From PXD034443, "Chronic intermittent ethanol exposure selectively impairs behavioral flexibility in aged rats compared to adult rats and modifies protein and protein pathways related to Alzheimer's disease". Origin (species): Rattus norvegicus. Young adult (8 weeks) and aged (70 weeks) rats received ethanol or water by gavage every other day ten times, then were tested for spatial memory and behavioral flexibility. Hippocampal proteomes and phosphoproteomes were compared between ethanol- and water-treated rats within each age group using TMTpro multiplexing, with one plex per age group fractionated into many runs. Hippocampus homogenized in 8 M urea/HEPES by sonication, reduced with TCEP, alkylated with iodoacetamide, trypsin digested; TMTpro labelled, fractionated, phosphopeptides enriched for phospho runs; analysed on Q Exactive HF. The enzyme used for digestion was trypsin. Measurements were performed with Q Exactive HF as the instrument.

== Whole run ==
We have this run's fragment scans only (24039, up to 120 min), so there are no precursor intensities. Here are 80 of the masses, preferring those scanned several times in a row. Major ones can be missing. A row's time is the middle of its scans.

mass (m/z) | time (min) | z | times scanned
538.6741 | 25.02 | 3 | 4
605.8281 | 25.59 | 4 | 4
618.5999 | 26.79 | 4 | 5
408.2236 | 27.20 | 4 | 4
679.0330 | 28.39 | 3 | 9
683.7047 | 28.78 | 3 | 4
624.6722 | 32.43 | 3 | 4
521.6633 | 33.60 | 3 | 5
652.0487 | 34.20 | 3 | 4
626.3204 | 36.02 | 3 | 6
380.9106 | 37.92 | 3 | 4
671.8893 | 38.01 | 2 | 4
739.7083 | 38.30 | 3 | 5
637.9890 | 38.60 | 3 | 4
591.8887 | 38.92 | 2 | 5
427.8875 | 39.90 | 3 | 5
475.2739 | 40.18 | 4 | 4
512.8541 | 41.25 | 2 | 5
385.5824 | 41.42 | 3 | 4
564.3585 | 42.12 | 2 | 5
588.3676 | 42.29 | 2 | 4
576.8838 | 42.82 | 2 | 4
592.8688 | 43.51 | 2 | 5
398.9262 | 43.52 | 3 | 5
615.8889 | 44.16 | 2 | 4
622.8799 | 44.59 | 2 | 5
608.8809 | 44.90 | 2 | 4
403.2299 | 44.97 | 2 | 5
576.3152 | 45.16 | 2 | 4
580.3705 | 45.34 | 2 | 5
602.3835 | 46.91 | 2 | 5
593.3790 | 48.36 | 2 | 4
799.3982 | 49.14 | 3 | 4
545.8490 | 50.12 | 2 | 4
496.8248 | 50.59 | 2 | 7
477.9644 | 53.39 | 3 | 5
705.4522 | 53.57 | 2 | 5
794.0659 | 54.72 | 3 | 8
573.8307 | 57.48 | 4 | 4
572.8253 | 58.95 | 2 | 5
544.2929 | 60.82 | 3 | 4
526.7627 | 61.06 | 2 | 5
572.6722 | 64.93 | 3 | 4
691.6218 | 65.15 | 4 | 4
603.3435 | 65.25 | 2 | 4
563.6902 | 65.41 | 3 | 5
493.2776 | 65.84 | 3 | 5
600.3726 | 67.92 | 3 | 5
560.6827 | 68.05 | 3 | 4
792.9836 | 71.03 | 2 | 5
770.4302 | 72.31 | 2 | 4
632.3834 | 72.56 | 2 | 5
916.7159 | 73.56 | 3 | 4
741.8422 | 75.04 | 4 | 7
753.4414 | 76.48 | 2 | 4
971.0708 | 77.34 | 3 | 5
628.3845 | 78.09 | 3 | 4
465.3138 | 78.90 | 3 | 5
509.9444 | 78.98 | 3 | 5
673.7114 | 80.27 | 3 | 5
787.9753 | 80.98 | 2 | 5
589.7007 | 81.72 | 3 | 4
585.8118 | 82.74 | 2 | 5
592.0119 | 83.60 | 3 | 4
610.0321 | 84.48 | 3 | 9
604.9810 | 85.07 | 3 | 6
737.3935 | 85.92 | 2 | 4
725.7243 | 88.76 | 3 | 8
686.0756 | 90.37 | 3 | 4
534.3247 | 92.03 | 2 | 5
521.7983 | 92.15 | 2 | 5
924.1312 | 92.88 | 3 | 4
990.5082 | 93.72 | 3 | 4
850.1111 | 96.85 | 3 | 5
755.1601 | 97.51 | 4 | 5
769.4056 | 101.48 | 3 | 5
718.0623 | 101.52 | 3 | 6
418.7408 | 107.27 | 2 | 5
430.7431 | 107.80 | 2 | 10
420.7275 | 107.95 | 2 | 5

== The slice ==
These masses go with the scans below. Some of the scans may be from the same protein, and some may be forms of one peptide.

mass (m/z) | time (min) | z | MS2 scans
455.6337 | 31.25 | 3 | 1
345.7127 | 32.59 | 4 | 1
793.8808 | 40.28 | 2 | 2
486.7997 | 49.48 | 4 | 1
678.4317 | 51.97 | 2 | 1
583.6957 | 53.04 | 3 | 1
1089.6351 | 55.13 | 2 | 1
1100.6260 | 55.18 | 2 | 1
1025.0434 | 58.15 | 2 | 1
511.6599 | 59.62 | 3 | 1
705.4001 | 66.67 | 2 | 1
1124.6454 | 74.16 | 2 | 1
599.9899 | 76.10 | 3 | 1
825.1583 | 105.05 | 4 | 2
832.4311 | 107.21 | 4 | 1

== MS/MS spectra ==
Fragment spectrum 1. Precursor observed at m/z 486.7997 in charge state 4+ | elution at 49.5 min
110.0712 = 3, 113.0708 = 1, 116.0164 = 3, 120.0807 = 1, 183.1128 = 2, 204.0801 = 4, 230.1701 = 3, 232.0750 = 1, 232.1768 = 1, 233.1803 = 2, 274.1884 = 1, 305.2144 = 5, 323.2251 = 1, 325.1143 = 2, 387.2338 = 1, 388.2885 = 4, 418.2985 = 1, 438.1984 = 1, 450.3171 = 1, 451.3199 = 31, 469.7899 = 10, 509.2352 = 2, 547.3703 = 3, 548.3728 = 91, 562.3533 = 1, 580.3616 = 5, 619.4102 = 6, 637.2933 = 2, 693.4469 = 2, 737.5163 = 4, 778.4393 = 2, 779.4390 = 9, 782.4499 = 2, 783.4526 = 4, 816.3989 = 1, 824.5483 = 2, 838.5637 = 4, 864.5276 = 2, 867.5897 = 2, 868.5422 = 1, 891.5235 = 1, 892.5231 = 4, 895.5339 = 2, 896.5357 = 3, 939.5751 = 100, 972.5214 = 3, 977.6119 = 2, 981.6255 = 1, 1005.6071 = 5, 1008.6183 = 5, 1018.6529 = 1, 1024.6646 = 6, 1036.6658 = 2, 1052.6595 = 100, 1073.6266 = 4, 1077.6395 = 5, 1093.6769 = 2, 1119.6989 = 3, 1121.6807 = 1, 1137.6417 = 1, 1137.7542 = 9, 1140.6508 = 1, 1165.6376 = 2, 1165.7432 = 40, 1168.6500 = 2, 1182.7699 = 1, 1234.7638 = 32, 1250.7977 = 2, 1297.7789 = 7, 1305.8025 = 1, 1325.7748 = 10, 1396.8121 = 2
Labelled peaks: int C[Carbamidomethyl]A-28 204.0801, int C[Carbamidomethyl]A 232.0750, tag ion 305.2144, y1 451.3199, y2 548.3728, y3 619.4102, b1 737.5163, y4 779.4390, b2 824.5483, y5 892.5231, b3 939.5751, y6 1005.6071, a4 1024.6646, b4 1052.6595, a5 1137.7542, b5 1165.7432, a6 1297.7789, b6 1325.7748, b7 1396.8121
Peptide matches: {"[TMTpro]-K[TMTpro]SDLIC[Carbamidomethyl]APK[TMTpro]": "very high, 99%"}
Protein: Coronin (Coro1c, A6J220)

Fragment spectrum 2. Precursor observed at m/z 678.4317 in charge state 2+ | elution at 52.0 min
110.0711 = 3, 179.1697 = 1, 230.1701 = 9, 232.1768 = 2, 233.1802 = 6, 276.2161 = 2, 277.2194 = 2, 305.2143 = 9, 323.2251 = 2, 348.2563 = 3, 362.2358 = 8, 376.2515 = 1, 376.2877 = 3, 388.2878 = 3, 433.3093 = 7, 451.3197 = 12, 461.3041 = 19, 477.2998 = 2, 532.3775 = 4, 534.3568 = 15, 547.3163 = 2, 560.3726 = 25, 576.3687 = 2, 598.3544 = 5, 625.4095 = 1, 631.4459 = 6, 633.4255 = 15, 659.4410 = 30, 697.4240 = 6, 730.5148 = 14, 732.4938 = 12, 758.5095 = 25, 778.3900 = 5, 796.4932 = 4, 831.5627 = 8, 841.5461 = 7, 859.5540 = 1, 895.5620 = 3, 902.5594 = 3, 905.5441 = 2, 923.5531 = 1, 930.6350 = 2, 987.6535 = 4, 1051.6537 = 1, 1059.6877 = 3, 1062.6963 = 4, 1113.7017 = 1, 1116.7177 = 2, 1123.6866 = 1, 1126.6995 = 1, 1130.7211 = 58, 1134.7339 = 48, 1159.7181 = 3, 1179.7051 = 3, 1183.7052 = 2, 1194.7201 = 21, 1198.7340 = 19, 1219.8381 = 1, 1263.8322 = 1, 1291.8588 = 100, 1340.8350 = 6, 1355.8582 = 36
Labelled peaks: tag ion 305.2143, b1 362.2358, a2 433.3093, y1 451.3197, b2 461.3041, a3 532.3775, y2-64 534.3568, b3 560.3726, y2 598.3544, a4 631.4459, y3-64 633.4255, b4 659.4410, y3 697.4240, a5 730.5148, y4-64 732.4938, b5 758.5095, y4 796.4932, y5-64 831.5627, b6-64 841.5461, y5 895.5620, b6 905.5441, y6-64 930.6350, precursor 1355.8582
Peptide matches: {"[TMTpro]-GVVVVM[Oxidation]K[TMTpro]": "very high, 99%"}
Protein: Large ribosomal subunit protein eL28 (Rpl28, P17702)

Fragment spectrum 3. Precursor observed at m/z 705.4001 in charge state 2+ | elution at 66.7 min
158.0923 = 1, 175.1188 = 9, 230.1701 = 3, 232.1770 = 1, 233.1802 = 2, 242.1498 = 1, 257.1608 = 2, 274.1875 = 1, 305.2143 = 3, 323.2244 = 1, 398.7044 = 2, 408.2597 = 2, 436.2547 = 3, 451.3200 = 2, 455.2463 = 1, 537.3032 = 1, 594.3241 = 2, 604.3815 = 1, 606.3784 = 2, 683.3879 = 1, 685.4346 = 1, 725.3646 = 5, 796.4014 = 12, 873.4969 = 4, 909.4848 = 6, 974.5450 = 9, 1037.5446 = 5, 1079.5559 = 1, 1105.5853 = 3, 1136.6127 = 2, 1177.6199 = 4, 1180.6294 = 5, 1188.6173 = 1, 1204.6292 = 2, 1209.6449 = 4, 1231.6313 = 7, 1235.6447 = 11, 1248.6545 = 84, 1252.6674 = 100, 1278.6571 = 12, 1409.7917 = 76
Labelled peaks: y1-17 158.0923, y1 175.1188, y2-17 257.1608, y2 274.1875, tag ion 305.2143, a1 408.2597, b1 436.2547, b2 537.3032, b3 594.3241, y6 685.4346, b4 725.3646, b5 796.4014, y8 873.4969, b6 909.4848, y9 974.5450, b7 1037.5446, b8 1136.6127, precursor 1409.7917
Peptide matches: {"[TMTpro]-MTGMALQVVR": "very high, 99%"}
Protein: Mitochondrial dicarboxylate carrier (Slc25a10, O89035)

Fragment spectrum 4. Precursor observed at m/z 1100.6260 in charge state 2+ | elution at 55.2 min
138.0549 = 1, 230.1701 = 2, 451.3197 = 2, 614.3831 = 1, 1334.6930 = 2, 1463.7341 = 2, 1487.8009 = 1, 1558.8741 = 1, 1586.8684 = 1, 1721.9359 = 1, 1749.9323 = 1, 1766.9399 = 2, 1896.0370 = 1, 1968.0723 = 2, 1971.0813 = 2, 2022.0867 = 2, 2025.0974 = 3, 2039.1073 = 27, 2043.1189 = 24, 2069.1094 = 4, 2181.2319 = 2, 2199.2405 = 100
Labelled peaks: y1 451.3197, y2 614.3831, y9 1463.7341, b7 1487.8009, a8 1558.8741, b8 1586.8684, a9 1721.9359, b9 1749.9323
Peptide matches: {"[TMTpro]-K[TMTpro]ESYSVYVYK[TMTpro] with a sodium ion in place of a proton (+21.982 Da) (unlocalised)": "low, 40%"}
Protein: Histone H2B type 1 (Q00715), if the peptide is right

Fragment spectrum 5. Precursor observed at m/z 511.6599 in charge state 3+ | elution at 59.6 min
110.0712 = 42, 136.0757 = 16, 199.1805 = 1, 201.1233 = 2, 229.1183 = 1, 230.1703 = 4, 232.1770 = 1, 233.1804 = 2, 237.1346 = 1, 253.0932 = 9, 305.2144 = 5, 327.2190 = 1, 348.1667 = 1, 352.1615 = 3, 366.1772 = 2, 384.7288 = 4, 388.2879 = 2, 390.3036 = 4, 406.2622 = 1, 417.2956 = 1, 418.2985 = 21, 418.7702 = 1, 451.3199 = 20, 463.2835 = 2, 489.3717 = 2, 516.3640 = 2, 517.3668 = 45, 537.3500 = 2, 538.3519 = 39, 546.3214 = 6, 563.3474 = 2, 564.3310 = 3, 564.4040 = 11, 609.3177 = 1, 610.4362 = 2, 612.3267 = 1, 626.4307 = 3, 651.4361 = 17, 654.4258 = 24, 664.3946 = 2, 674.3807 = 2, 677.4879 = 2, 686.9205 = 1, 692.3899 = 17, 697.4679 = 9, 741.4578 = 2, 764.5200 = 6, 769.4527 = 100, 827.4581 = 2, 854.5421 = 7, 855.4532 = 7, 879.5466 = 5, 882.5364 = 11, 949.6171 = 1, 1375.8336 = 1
Labelled peaks: immonium H 110.0712, int IS 201.1233, int DL 229.1183, int VH 237.1346, int HD 253.0932, tag ion 305.2144, int VHD 352.1615, int HDL 366.1772, a1 390.3036, b1 418.2985, y1 451.3199, a2 489.3717, b2 517.3668, y2 538.3519, a3 626.4307, y3 651.4361, b3 654.4258, a4 741.4578, y4 764.5200, b4 769.4527, a5 854.5421, y5 879.5466, b5 882.5364
Peptide matches: {"[TMTpro]-IVHDLISK[TMTpro]": "very high, 99%"}
Protein: MMS19 nucleotide excision repair protein (Mms19, M0R6T4)

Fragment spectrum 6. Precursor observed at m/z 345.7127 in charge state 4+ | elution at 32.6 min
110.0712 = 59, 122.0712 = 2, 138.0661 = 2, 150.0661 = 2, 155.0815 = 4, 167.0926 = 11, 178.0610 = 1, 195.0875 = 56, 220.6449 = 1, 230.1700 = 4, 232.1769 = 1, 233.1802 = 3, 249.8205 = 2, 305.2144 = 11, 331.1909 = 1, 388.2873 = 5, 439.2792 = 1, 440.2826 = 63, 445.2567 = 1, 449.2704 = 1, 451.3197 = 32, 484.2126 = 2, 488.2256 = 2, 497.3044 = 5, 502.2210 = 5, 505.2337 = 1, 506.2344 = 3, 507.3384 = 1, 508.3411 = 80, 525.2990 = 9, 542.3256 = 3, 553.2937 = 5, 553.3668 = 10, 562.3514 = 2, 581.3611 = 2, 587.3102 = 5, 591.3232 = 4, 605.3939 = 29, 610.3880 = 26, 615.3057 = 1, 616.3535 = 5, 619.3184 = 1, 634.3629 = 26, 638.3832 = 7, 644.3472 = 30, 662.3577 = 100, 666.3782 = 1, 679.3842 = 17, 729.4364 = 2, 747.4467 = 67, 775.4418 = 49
Labelled peaks: immonium H 110.0712, int PG 155.0815, tag ion 305.2144, y1 451.3197, y2 508.3411, y3 605.3939, a3 634.3629, b3-18 644.3472, b3 662.3577, a4 747.4467, b4 775.4418
Peptide matches: {"[TMTpro]-HGYIPGK[TMTpro]": "high, 90%"}
Protein: Coronin (Coro1c, A6J220)

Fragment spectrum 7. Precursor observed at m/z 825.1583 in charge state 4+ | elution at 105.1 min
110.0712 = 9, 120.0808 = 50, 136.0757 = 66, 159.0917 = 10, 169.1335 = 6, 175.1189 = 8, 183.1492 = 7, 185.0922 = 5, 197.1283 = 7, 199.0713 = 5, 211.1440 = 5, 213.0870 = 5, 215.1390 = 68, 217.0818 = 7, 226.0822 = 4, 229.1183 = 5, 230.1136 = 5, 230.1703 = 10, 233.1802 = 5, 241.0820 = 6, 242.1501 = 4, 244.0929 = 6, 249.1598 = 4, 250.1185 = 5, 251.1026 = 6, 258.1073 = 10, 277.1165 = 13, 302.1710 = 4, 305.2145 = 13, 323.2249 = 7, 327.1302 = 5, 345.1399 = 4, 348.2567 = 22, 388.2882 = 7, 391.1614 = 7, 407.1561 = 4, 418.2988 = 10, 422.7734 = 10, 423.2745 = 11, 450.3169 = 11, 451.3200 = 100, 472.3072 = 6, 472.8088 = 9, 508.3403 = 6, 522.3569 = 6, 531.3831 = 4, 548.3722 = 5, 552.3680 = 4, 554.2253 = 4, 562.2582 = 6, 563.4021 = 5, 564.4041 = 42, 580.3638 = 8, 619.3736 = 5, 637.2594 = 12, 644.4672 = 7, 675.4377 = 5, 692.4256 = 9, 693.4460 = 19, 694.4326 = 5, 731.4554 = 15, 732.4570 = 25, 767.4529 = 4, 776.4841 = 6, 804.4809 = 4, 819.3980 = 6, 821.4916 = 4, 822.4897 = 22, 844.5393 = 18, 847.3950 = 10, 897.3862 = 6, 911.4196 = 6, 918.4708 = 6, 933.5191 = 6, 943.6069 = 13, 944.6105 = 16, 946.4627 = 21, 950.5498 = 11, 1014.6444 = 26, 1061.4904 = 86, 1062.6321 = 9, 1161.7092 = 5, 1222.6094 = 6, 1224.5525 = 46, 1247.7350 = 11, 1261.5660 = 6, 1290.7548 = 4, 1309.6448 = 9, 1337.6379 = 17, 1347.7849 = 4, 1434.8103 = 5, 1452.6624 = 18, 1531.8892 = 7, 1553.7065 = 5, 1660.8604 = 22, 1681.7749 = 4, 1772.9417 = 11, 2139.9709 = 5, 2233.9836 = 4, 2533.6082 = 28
Labelled peaks: immonium F 120.0808, immonium Y 136.0757, int PI-28 183.1492, int DT-18 199.0713, int PI 211.1440, int DT 217.0818, int EN-18 226.0822, int ID 229.1183, int TQ 230.1136, int LQ 242.1501, int EN 244.0929, int SY 251.1026, int QE 258.1073, int FE 277.1165, tag ion 305.2145, int DTQ-18 327.1302, int DTQ 345.1399, int FEN 391.1614, int ENY 407.1561, y1 451.3200, int FENY 554.2253, y2 564.4041, b5 637.2594, y3-18 675.4377, y3 693.4460, y4-18 804.4809, a7 819.3980, y4 822.4897, b7 847.3950, a8 918.4708, y5-17 933.5191, b8 946.4627, y5 950.5498, b9 1061.4904, b10 1224.5525, a11 1309.6448, b11 1337.6379, b12 1452.6624, b13 1553.7065, b14 1681.7749
Peptide matches: {"DDSYRPIVDYIDTQFENYLQEELK[TMTpro]": "very high, 99%"}
Protein: Septin-8 (Septin8, B0BNF1)

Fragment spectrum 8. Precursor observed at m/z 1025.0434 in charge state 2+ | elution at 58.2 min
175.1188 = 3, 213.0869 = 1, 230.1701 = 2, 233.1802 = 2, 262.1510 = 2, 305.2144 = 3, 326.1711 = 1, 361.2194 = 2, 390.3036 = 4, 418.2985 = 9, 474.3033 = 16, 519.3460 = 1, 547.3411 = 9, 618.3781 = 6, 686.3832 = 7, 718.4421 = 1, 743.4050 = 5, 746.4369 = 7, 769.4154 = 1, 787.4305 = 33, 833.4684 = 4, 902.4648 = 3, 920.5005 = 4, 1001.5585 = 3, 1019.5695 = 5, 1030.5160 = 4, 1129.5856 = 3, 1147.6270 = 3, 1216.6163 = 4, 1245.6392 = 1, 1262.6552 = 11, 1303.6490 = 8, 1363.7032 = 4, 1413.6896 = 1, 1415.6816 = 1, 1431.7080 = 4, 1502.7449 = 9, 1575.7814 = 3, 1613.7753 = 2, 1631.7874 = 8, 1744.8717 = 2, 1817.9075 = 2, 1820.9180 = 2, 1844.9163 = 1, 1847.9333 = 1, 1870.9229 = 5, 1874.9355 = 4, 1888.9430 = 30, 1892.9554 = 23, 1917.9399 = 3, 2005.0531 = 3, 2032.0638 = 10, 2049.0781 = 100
Labelled peaks: y1 175.1188, int PD 213.0869, y2 262.1510, tag ion 305.2144, int PDI 326.1711, y3 361.2194, a1 390.3036, b1 418.2985, y4 474.3033, a2 519.3460, b2 547.3411, b3 618.3781, y6 686.3832, a4 718.4421, b4 746.4369, y7-18 769.4154, y7 787.4305, b5 833.4684, y8 902.4648, b6 920.5005, b7-18 1001.5585, b7 1019.5695, y9 1030.5160, y10 1129.5856, b8 1147.6270, y11 1216.6163, b9-17 1245.6392, b9 1262.6552, y12 1303.6490, b10 1363.7032, y13-18 1413.6896, y13 1431.7080, y14 1502.7449, b12 1575.7814, y15-18 1613.7753, y15 1631.7874, precursor 2049.0781
Peptide matches: {"[TMTpro]-LEAQSSVQDTPDIVSR": "very high, 99%"}
Protein: Phosphofurin acidic cluster sorting protein 2 (Pacs2, D3ZJG4)

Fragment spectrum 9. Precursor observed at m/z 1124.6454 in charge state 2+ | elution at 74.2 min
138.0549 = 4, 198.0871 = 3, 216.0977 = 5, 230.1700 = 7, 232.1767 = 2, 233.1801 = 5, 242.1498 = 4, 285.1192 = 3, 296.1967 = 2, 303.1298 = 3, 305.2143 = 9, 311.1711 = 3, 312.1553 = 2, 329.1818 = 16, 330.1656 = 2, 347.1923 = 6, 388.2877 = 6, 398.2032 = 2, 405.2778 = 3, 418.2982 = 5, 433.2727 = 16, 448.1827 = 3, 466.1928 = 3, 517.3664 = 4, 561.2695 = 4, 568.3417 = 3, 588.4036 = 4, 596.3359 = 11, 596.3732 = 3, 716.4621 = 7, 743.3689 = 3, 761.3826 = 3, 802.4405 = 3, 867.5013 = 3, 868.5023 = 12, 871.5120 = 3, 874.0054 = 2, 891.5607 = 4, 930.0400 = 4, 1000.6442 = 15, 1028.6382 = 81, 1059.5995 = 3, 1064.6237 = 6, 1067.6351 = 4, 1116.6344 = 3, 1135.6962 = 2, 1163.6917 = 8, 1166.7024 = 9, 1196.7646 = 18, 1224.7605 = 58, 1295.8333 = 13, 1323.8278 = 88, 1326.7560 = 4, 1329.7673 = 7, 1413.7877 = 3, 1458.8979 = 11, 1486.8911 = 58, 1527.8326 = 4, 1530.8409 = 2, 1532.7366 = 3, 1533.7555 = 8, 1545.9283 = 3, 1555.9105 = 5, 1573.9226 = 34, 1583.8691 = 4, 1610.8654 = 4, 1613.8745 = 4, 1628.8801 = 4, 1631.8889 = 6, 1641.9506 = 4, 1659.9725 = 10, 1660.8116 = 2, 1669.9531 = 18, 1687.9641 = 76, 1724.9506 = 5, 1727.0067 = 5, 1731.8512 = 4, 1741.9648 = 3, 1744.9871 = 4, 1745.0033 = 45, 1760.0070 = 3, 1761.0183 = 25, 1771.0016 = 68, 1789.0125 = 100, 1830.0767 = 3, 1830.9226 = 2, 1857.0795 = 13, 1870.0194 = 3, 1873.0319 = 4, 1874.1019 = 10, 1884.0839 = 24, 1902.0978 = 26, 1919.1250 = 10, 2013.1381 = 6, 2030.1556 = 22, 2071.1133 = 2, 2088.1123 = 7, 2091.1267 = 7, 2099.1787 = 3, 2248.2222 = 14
Labelled peaks: int NT-18 198.0871, int NT 216.0977, int IQ 242.1498, int SNT-18 285.1192, int PVV 296.1967, int SNT 303.1298, tag ion 305.2143, y3-18 329.1818, y3-17 330.1656, y3 347.1923, a1 405.2778, b1 433.2727, int YSNT 466.1928, a2 568.3417, b2 596.3359, int YK[TMTpro] 596.3732, a3 1000.6442, b3 1028.6382, a5 1196.7646, b5 1224.7605, a6 1295.8333, b6 1323.8278, a7 1458.8979, b7 1486.8911, a8 1545.9283, b8-18 1555.9105, b8 1573.9226, a9 1659.9725, b9-18 1669.9531, b9 1687.9641, a10 1761.0183, b10-18 1771.0016, b10 1789.0125, a11 1874.1019, b11-18 1884.0839, b11 1902.0978, b12-17 2013.1381, b12 2030.1556, b13-18 2099.1787
Peptide matches: {"[TMTpro]-QYK[TMTpro]PVVYSNTIQSL": "very high, 99%"}
Protein: Guanine nucleotide-binding protein G(o) subunit alpha (Gnao1, P59215)

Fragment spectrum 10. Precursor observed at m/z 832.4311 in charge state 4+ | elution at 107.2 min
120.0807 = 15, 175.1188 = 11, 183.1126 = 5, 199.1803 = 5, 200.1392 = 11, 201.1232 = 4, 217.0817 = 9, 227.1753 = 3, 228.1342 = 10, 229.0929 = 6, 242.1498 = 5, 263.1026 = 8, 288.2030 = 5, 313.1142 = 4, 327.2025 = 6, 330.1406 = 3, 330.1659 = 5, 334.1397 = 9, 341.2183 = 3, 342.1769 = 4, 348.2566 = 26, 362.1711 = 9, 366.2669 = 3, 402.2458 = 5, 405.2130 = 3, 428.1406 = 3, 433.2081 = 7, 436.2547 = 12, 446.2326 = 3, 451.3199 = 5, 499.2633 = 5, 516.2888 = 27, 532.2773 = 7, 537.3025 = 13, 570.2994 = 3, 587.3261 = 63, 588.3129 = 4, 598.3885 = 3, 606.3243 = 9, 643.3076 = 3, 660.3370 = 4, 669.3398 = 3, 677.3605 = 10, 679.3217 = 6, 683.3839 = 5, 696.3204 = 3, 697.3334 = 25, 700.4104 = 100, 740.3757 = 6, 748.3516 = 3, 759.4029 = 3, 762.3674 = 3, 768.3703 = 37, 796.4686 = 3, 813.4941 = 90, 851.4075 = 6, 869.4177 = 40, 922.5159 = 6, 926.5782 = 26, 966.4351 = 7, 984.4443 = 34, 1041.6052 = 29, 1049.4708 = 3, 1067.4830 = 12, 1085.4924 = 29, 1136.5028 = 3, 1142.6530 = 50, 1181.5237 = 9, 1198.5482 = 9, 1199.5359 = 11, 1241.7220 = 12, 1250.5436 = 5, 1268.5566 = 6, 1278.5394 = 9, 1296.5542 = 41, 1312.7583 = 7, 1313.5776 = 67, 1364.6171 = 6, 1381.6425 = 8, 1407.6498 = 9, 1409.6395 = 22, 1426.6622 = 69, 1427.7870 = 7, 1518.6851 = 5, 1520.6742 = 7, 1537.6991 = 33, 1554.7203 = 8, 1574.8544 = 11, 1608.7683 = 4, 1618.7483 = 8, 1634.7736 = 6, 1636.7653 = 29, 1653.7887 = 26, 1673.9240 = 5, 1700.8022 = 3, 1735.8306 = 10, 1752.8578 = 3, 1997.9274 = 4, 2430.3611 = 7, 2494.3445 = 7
Labelled peaks: immonium F 120.0807, y1 175.1188, int VT-18 183.1126, int II-28 199.1803, int NI-28 200.1392, int VT 201.1232, int TD 217.0817, int II 227.1753, int NI 228.1342, int NN 229.0929, int IQ 242.1498, int FD 263.1026, y2 288.2030, int QVV 327.2025, int TNN 330.1406, int TDI 330.1659, int FDA 334.1397, int IQV 341.2183, int NNI 342.1769, int VFD 362.1711, y3 402.2458, int VFDA 433.2081, b1 436.2547, y4-17 499.2633, y4 516.2888, b2 537.3025, y5-17 570.2994, y5 587.3261, a3 669.3398, b3-18 679.3217, y6-17 683.3839, b3 697.3334, y6 700.4104, a4 740.3757, b4 768.3703, y7-17 796.4686, y7 813.4941, b5-18 851.4075, b5 869.4177, y8 926.5782, b6-18 966.4351, b6 984.4443, y9 1041.6052, b7-18 1067.4830, b7 1085.4924, y10 1142.6530, b8-18 1181.5237, b8 1199.5359, y11 1241.7220, b9-17 1296.5542, y12 1312.7583, b9 1313.5776, b10-17 1409.6395, b10 1426.6622, y13 1427.7870, b11-17 1537.6991, b11 1554.7203, y14 1574.8544, b12-17 1636.7653, b12 1653.7887, y15 1673.9240, b13-17 1735.8306, b13 1752.8578, b15-17 1997.9274
Peptide matches: {"[TMTpro]-MTC[Carbamidomethyl]ATDTNNIQVVFDAVTDIIIANNLR": "very high, 99%"}
Protein: Guanine nucleotide-binding protein G(o) subunit alpha (Gnao1, P59215)

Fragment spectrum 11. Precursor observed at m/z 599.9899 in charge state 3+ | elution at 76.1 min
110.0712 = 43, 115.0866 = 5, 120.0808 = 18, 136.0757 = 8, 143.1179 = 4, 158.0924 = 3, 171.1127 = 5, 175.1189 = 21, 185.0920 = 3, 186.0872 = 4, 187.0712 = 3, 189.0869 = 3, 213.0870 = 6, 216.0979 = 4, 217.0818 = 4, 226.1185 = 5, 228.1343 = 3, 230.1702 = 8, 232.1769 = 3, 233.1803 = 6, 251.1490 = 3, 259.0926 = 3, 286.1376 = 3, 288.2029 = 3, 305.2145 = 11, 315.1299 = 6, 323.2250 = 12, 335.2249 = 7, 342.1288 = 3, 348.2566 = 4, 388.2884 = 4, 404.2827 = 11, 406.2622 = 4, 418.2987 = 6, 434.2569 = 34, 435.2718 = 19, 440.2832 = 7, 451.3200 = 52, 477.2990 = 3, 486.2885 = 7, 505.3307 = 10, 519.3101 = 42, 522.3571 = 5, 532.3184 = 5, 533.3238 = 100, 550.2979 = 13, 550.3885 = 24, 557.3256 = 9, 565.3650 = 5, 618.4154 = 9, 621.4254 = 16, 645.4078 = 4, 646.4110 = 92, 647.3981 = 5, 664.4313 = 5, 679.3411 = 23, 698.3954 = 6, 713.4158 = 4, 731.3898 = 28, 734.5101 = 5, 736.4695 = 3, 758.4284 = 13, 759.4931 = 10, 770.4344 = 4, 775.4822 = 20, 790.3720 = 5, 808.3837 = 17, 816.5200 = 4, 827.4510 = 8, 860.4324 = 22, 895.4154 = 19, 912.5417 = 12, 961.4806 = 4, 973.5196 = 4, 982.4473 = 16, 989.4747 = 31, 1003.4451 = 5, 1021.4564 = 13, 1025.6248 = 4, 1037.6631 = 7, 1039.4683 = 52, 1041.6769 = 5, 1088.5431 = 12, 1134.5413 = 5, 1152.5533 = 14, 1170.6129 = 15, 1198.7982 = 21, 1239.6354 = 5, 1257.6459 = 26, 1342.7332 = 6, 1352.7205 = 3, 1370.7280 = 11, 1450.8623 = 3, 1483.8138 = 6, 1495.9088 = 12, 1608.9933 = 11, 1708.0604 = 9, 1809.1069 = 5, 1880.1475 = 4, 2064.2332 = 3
Labelled peaks: immonium F 120.0808, int LG-28 143.1179, y1-17 158.0924, int LG 171.1127, y1 175.1189, int SE-28 189.0869, int SE 217.0818, int EE 259.0926, y2 288.2029, tag ion 305.2145, a1 406.2622, b1 434.2569, y3 435.2718, a2 505.3307, b2 533.3238, y4 550.2979, a3 618.4154, b3 646.4110, y5 679.3411, b4 759.4931, y6-18 790.3720, y6 808.3837, b5 816.5200, y7 895.4154, y8 982.4473, y9-18 1021.4564, y9 1039.4683, y10-18 1134.5413, y10 1152.5533
Peptide matches: {"[TMTpro]-EVILGSSEEDFIR": "very high, 99%"}
Protein: 1-phosphatidylinositol 3-phosphate 5-kinase (Pikfyve, A0A8I5YBG1)

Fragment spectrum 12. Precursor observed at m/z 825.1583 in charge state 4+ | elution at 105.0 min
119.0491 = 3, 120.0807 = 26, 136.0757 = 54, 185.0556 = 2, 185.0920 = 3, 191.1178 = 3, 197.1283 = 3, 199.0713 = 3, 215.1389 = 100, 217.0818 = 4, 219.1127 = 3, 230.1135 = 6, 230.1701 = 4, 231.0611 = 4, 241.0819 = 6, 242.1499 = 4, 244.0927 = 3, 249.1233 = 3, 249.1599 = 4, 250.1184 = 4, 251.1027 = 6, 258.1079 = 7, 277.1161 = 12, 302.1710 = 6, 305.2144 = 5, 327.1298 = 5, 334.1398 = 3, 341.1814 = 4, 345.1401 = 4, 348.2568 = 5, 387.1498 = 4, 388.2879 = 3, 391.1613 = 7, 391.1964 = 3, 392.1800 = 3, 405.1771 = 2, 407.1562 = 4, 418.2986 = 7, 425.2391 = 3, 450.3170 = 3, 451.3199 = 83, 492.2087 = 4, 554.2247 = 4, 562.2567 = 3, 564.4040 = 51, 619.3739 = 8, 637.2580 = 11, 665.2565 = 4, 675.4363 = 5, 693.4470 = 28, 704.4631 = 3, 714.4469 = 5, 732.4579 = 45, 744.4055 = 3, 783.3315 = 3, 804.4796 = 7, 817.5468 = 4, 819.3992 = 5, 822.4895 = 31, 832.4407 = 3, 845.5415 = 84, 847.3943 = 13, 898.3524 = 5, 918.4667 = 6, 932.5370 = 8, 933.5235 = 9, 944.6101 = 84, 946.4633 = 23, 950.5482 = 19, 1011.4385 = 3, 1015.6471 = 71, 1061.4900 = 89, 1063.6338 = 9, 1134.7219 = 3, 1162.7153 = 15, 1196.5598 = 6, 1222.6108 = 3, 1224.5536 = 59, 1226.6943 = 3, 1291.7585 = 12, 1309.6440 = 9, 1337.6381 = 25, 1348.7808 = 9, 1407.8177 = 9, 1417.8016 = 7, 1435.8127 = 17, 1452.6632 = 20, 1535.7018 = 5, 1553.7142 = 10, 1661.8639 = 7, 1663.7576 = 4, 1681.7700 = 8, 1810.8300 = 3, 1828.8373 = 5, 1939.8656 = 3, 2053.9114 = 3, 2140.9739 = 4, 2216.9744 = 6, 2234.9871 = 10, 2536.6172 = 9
The same precursor as scan 7 and at about the same time. Recurring here: that scan's b12, b13, b14, y1, y2, y3, y4 and y5.
Labelled peaks: immonium F 120.0807, immonium Y 136.0757, int DT-18 199.0713, int DT 217.0818, int TQ 230.1135, b2 231.0611, int LQ 242.1499, int EN 244.0927, int FE-28 249.1233, int SY 251.1027, int QE 258.1079, int FE 277.1161, tag ion 305.2144, int DTQ-18 327.1298, int DTQ 345.1401, int QEE 387.1498, int FEN 391.1613, int NYL 391.1964, int DYI 392.1800, int QFE 405.1771, int ENY 407.1562, int PIVD 425.2391, y1 451.3199, int DTQF 492.2087, int FENY 554.2247, y2 564.4040, b5 637.2580, y3-18 675.4363, y3 693.4470, y4-18 804.4796, a7 819.3992, y4 822.4895, b7 847.3943, a8 918.4667, y5-18 932.5370, y5-17 933.5235, b8 946.4633, y5 950.5482, b9 1061.4900, y6 1063.6338, a10 1196.5598, b10 1224.5536, y7 1226.6943, a11 1309.6440, b11 1337.6381, b12 1452.6632, b13-18 1535.7018, b13 1553.7142, b14-18 1663.7576, b14 1681.7700, b15-18 1810.8300, b15 1828.8373, b16-18 1939.8656, b17-18 2053.9114, b18-18 2216.9744, b18 2234.9871
Peptide matches: {"DDSYRPIVDYIDTQFENYLQEELK[TMTpro]": "very high, 99%"}
Protein: Septin-8 (Septin8, B0BNF1)

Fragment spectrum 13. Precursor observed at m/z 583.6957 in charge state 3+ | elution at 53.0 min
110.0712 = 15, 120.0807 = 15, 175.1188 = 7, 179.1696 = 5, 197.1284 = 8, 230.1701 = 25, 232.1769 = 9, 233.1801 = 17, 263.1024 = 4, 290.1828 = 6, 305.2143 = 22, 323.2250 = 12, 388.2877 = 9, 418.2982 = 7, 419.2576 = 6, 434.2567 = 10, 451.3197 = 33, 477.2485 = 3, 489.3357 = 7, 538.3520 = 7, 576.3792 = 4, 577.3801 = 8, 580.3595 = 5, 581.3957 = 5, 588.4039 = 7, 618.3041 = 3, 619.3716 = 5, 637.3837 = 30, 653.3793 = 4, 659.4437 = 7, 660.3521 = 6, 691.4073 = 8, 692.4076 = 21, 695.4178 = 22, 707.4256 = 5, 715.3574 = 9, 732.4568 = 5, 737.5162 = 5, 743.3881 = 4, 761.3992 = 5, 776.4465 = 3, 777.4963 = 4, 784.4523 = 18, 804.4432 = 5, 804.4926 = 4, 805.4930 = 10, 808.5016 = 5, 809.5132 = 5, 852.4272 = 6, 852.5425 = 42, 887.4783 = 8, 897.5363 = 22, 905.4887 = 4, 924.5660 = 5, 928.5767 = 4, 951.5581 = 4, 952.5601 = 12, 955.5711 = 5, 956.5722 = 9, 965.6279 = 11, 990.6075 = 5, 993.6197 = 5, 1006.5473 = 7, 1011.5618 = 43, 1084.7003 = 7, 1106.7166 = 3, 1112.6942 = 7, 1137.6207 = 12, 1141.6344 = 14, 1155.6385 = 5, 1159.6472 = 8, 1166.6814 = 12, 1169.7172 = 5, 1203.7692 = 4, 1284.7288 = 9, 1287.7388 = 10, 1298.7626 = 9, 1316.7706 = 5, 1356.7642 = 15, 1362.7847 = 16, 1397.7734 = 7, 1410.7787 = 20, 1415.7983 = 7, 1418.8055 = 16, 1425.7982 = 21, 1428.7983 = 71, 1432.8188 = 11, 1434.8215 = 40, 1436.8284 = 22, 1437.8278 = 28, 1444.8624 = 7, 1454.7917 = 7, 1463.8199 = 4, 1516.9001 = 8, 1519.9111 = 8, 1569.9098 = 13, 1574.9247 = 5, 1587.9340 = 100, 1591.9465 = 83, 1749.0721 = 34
Labelled peaks: immonium F 120.0807, tag ion 305.2143, y1 451.3197, y2 580.3595, y3-18 619.3716, y3 637.3837, b1 737.5162, y4 784.4523, b2 852.5425, y5 897.5363, b3 965.6279, a4 1084.7003, b4 1112.6942, b5 1169.7172, b6 1298.7626, precursor 1749.0721
Peptide matches: {"[TMTpro]-K[TMTpro]DLFGEK[TMTpro]": "very high, 99%"}
Protein: Guanine nucleotide-binding protein G(o) subunit alpha (Gnao1, P59215)

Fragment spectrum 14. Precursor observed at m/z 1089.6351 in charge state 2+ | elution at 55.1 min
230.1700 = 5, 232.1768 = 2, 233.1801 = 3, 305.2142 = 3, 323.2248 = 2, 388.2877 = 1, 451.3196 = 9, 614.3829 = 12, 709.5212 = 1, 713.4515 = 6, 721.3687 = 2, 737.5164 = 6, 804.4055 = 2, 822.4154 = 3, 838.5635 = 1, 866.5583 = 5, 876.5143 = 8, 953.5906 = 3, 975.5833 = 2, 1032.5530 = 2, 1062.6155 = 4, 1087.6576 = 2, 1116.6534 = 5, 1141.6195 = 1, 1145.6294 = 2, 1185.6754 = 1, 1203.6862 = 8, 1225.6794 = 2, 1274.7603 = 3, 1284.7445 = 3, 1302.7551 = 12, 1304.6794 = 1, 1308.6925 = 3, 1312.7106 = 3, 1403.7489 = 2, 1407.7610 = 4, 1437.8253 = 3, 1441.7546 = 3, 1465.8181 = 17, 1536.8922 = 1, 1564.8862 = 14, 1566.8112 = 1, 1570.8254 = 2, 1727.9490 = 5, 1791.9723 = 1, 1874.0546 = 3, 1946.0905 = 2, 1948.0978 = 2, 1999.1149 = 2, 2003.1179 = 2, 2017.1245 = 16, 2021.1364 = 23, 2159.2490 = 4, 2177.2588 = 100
Labelled peaks: tag ion 305.2142, y1 451.3196, y2 614.3829, a1 709.5212, y3 713.4515, b1 737.5164, a2 838.5635, b2 866.5583, y4 876.5143, b3 953.5906, y5 975.5833, y6 1062.6155, b4 1116.6534, b5-18 1185.6754, b5 1203.6862, y7 1225.6794, a6 1274.7603, b6-18 1284.7445, b6 1302.7551, y8 1312.7106, a7 1437.8253, y9 1441.7546, b7 1465.8181, a8 1536.8922, b8 1564.8862, b9 1727.9490
Peptide matches: {"[TMTpro]-K[TMTpro]ESYSVYVYK[TMTpro]": "very high, 99%"}
Protein: Histone H2B type 1 (Q00715)

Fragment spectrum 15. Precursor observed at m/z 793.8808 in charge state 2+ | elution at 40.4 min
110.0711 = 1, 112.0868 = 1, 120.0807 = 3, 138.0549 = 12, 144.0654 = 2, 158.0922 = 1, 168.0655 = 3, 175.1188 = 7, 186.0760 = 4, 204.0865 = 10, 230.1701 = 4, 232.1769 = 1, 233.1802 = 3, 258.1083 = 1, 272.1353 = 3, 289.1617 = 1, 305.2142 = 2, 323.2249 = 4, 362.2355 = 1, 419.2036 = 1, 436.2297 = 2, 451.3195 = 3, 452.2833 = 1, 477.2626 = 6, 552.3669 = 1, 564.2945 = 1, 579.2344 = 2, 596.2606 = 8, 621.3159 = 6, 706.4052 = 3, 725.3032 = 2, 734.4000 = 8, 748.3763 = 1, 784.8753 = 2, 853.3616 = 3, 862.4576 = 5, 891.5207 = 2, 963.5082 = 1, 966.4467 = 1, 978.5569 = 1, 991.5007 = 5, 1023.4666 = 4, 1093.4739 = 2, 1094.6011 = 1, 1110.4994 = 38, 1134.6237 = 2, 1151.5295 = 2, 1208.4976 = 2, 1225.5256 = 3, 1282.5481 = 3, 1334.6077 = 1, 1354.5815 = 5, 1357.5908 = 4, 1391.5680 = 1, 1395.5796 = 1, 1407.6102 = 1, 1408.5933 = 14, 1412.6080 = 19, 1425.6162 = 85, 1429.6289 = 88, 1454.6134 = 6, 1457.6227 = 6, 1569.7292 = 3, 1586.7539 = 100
Labelled peaks: immonium R-17 112.0868, immonium F 120.0807, y1-17 158.0922, y1 175.1188, y2-17 272.1353, y2 289.1617, tag ion 305.2142, b1 362.2355, y3-17 419.2036, y3 436.2297, b2 477.2626, b3 564.2945, y4-17 579.2344, y4 596.2606, b4 621.3159, a5 706.4052, y5 725.3032, b5 734.4000, precursor-18^2+ 784.8753, y6 853.3616, b6 862.4576, a7 963.5082, y7 966.4467, b7 991.5007, y8 1023.4666, y9-17 1093.4739, y9 1110.4994, b8 1151.5295, y10-17 1208.4976, y10 1225.5256, precursor 1586.7539
Peptide matches: {"[TMTpro]-GDSGIQEC[Carbamidomethyl]FNR": "very high, 99%"}
Protein: Guanine nucleotide-binding protein G(o) subunit alpha (Gnao1, P59215)

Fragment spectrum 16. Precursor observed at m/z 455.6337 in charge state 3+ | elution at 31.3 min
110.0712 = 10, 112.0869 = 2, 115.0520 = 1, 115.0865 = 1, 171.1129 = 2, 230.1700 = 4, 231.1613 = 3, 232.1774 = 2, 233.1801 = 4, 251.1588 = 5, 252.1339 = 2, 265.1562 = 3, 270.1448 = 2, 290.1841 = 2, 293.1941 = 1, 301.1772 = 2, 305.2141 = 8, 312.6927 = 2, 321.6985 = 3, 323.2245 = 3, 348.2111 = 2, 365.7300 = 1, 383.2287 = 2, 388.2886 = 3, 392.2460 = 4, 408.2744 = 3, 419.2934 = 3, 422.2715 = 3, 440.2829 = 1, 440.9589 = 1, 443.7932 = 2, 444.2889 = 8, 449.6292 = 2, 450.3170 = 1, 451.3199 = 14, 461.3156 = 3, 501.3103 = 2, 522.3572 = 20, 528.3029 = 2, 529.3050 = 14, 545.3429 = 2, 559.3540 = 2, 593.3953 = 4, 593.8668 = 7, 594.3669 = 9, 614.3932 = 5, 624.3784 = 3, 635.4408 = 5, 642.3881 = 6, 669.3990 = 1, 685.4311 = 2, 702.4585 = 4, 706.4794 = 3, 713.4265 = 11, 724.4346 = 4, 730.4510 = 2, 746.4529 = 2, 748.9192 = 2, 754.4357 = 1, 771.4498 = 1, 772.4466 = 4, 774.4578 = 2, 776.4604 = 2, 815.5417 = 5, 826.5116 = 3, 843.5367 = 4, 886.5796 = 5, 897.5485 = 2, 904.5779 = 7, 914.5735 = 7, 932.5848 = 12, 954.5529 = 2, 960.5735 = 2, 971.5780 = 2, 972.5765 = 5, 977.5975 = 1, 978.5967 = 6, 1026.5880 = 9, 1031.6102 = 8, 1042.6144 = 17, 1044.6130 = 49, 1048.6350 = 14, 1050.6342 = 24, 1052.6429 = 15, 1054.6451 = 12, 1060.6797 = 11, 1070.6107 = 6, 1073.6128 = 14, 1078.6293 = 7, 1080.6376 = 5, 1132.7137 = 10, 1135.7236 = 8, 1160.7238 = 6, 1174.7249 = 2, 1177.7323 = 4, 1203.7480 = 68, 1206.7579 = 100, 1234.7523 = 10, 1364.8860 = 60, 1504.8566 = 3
Labelled peaks: immonium R-17 112.0869, b1^2+ 231.1613, tag ion 305.2141, b3-17^2+ 321.6985, b4^2+ 365.7300, b5^2+ 422.2715, precursor-18^3+ 449.6292, y1 451.3199, b1 461.3156, y2 522.3572, y3 635.4408, b3-17 642.3881, a4 702.4585, y4 706.4794, b4-17 713.4265, b4 730.4510, a5 815.5417, b5-17 826.5116, b5 843.5367, a6 886.5796, b6-17 897.5485, y6 904.5779, b6 914.5735, precursor 1364.8860
Peptide matches: {"[TMTpro]-RPTALAK[TMTpro]": "high, 90%"}
Protein: 1-phosphatidylinositol 3-phosphate 5-kinase (Pikfyve, A0A8I5YBG1)

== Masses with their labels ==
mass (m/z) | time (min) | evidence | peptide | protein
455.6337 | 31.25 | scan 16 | [TMTpro]-RPTALAK[TMTpro] | Pikfyve
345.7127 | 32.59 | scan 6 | [TMTpro]-HGYIPGK[TMTpro] | Coro1c
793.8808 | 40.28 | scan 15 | [TMTpro]-GDSGIQEC[Carbamidomethyl]FNR | Gnao1
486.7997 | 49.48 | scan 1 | [TMTpro]-K[TMTpro]SDLIC[Carbamidomethyl]APK[TMTpro] | Coro1c
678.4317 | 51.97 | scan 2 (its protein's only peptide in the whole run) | [TMTpro]-GVVVVM[Oxidation]K[TMTpro] | Rpl28 (rests on one peptide)
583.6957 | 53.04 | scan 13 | [TMTpro]-K[TMTpro]DLFGEK[TMTpro] | Gnao1
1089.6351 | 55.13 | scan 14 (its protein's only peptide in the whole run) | [TMTpro]-K[TMTpro]ESYSVYVYK[TMTpro] | Histone H2B type 1 (Q00715) (rests on one peptide)
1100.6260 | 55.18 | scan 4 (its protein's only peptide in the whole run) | [TMTpro]-K[TMTpro]ESYSVYVYK[TMTpro] with a sodium ion in place of a proton (+21.982 Da) (unlocalised) (only a guess) | Histone H2B type 1 (Q00715), if the peptide is right (rests on one peptide)
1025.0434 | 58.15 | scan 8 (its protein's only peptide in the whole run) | [TMTpro]-LEAQSSVQDTPDIVSR | Pacs2 (rests on one peptide)
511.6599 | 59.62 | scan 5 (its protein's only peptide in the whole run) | [TMTpro]-IVHDLISK[TMTpro] | Mms19 (rests on one peptide)
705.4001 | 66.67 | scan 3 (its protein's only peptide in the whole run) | [TMTpro]-MTGMALQVVR | Slc25a10 (rests on one peptide)
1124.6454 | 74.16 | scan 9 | [TMTpro]-QYK[TMTpro]PVVYSNTIQSL | Gnao1
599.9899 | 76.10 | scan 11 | [TMTpro]-EVILGSSEEDFIR | Pikfyve
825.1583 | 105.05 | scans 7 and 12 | DDSYRPIVDYIDTQFENYLQEELK[TMTpro] | Septin8
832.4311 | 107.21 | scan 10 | [TMTpro]-MTC[Carbamidomethyl]ATDTNNIQVVFDAVTDIIIANNLR | Gnao1

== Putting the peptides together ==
- Scans 1 and 6: 2 peptides of Coronin (Coro1c, A6J220). These scans cover residues 392-398 and 419-427 of its 474 residues.
- Scans 9, 10, 13 and 15: 4 peptides of Guanine nucleotide-binding protein G(o) subunit alpha (Gnao1, P59215). These scans cover residues 68-81, 133-143, 272-278 and 323-349 of its 354 residues.
- Scans 11 and 16: 2 peptides of 1-phosphatidylinositol 3-phosphate 5-kinase (Pikfyve, A0A8I5YBG1). These scans cover residues 1866-1878 and 1937-1943 of its 2129 residues.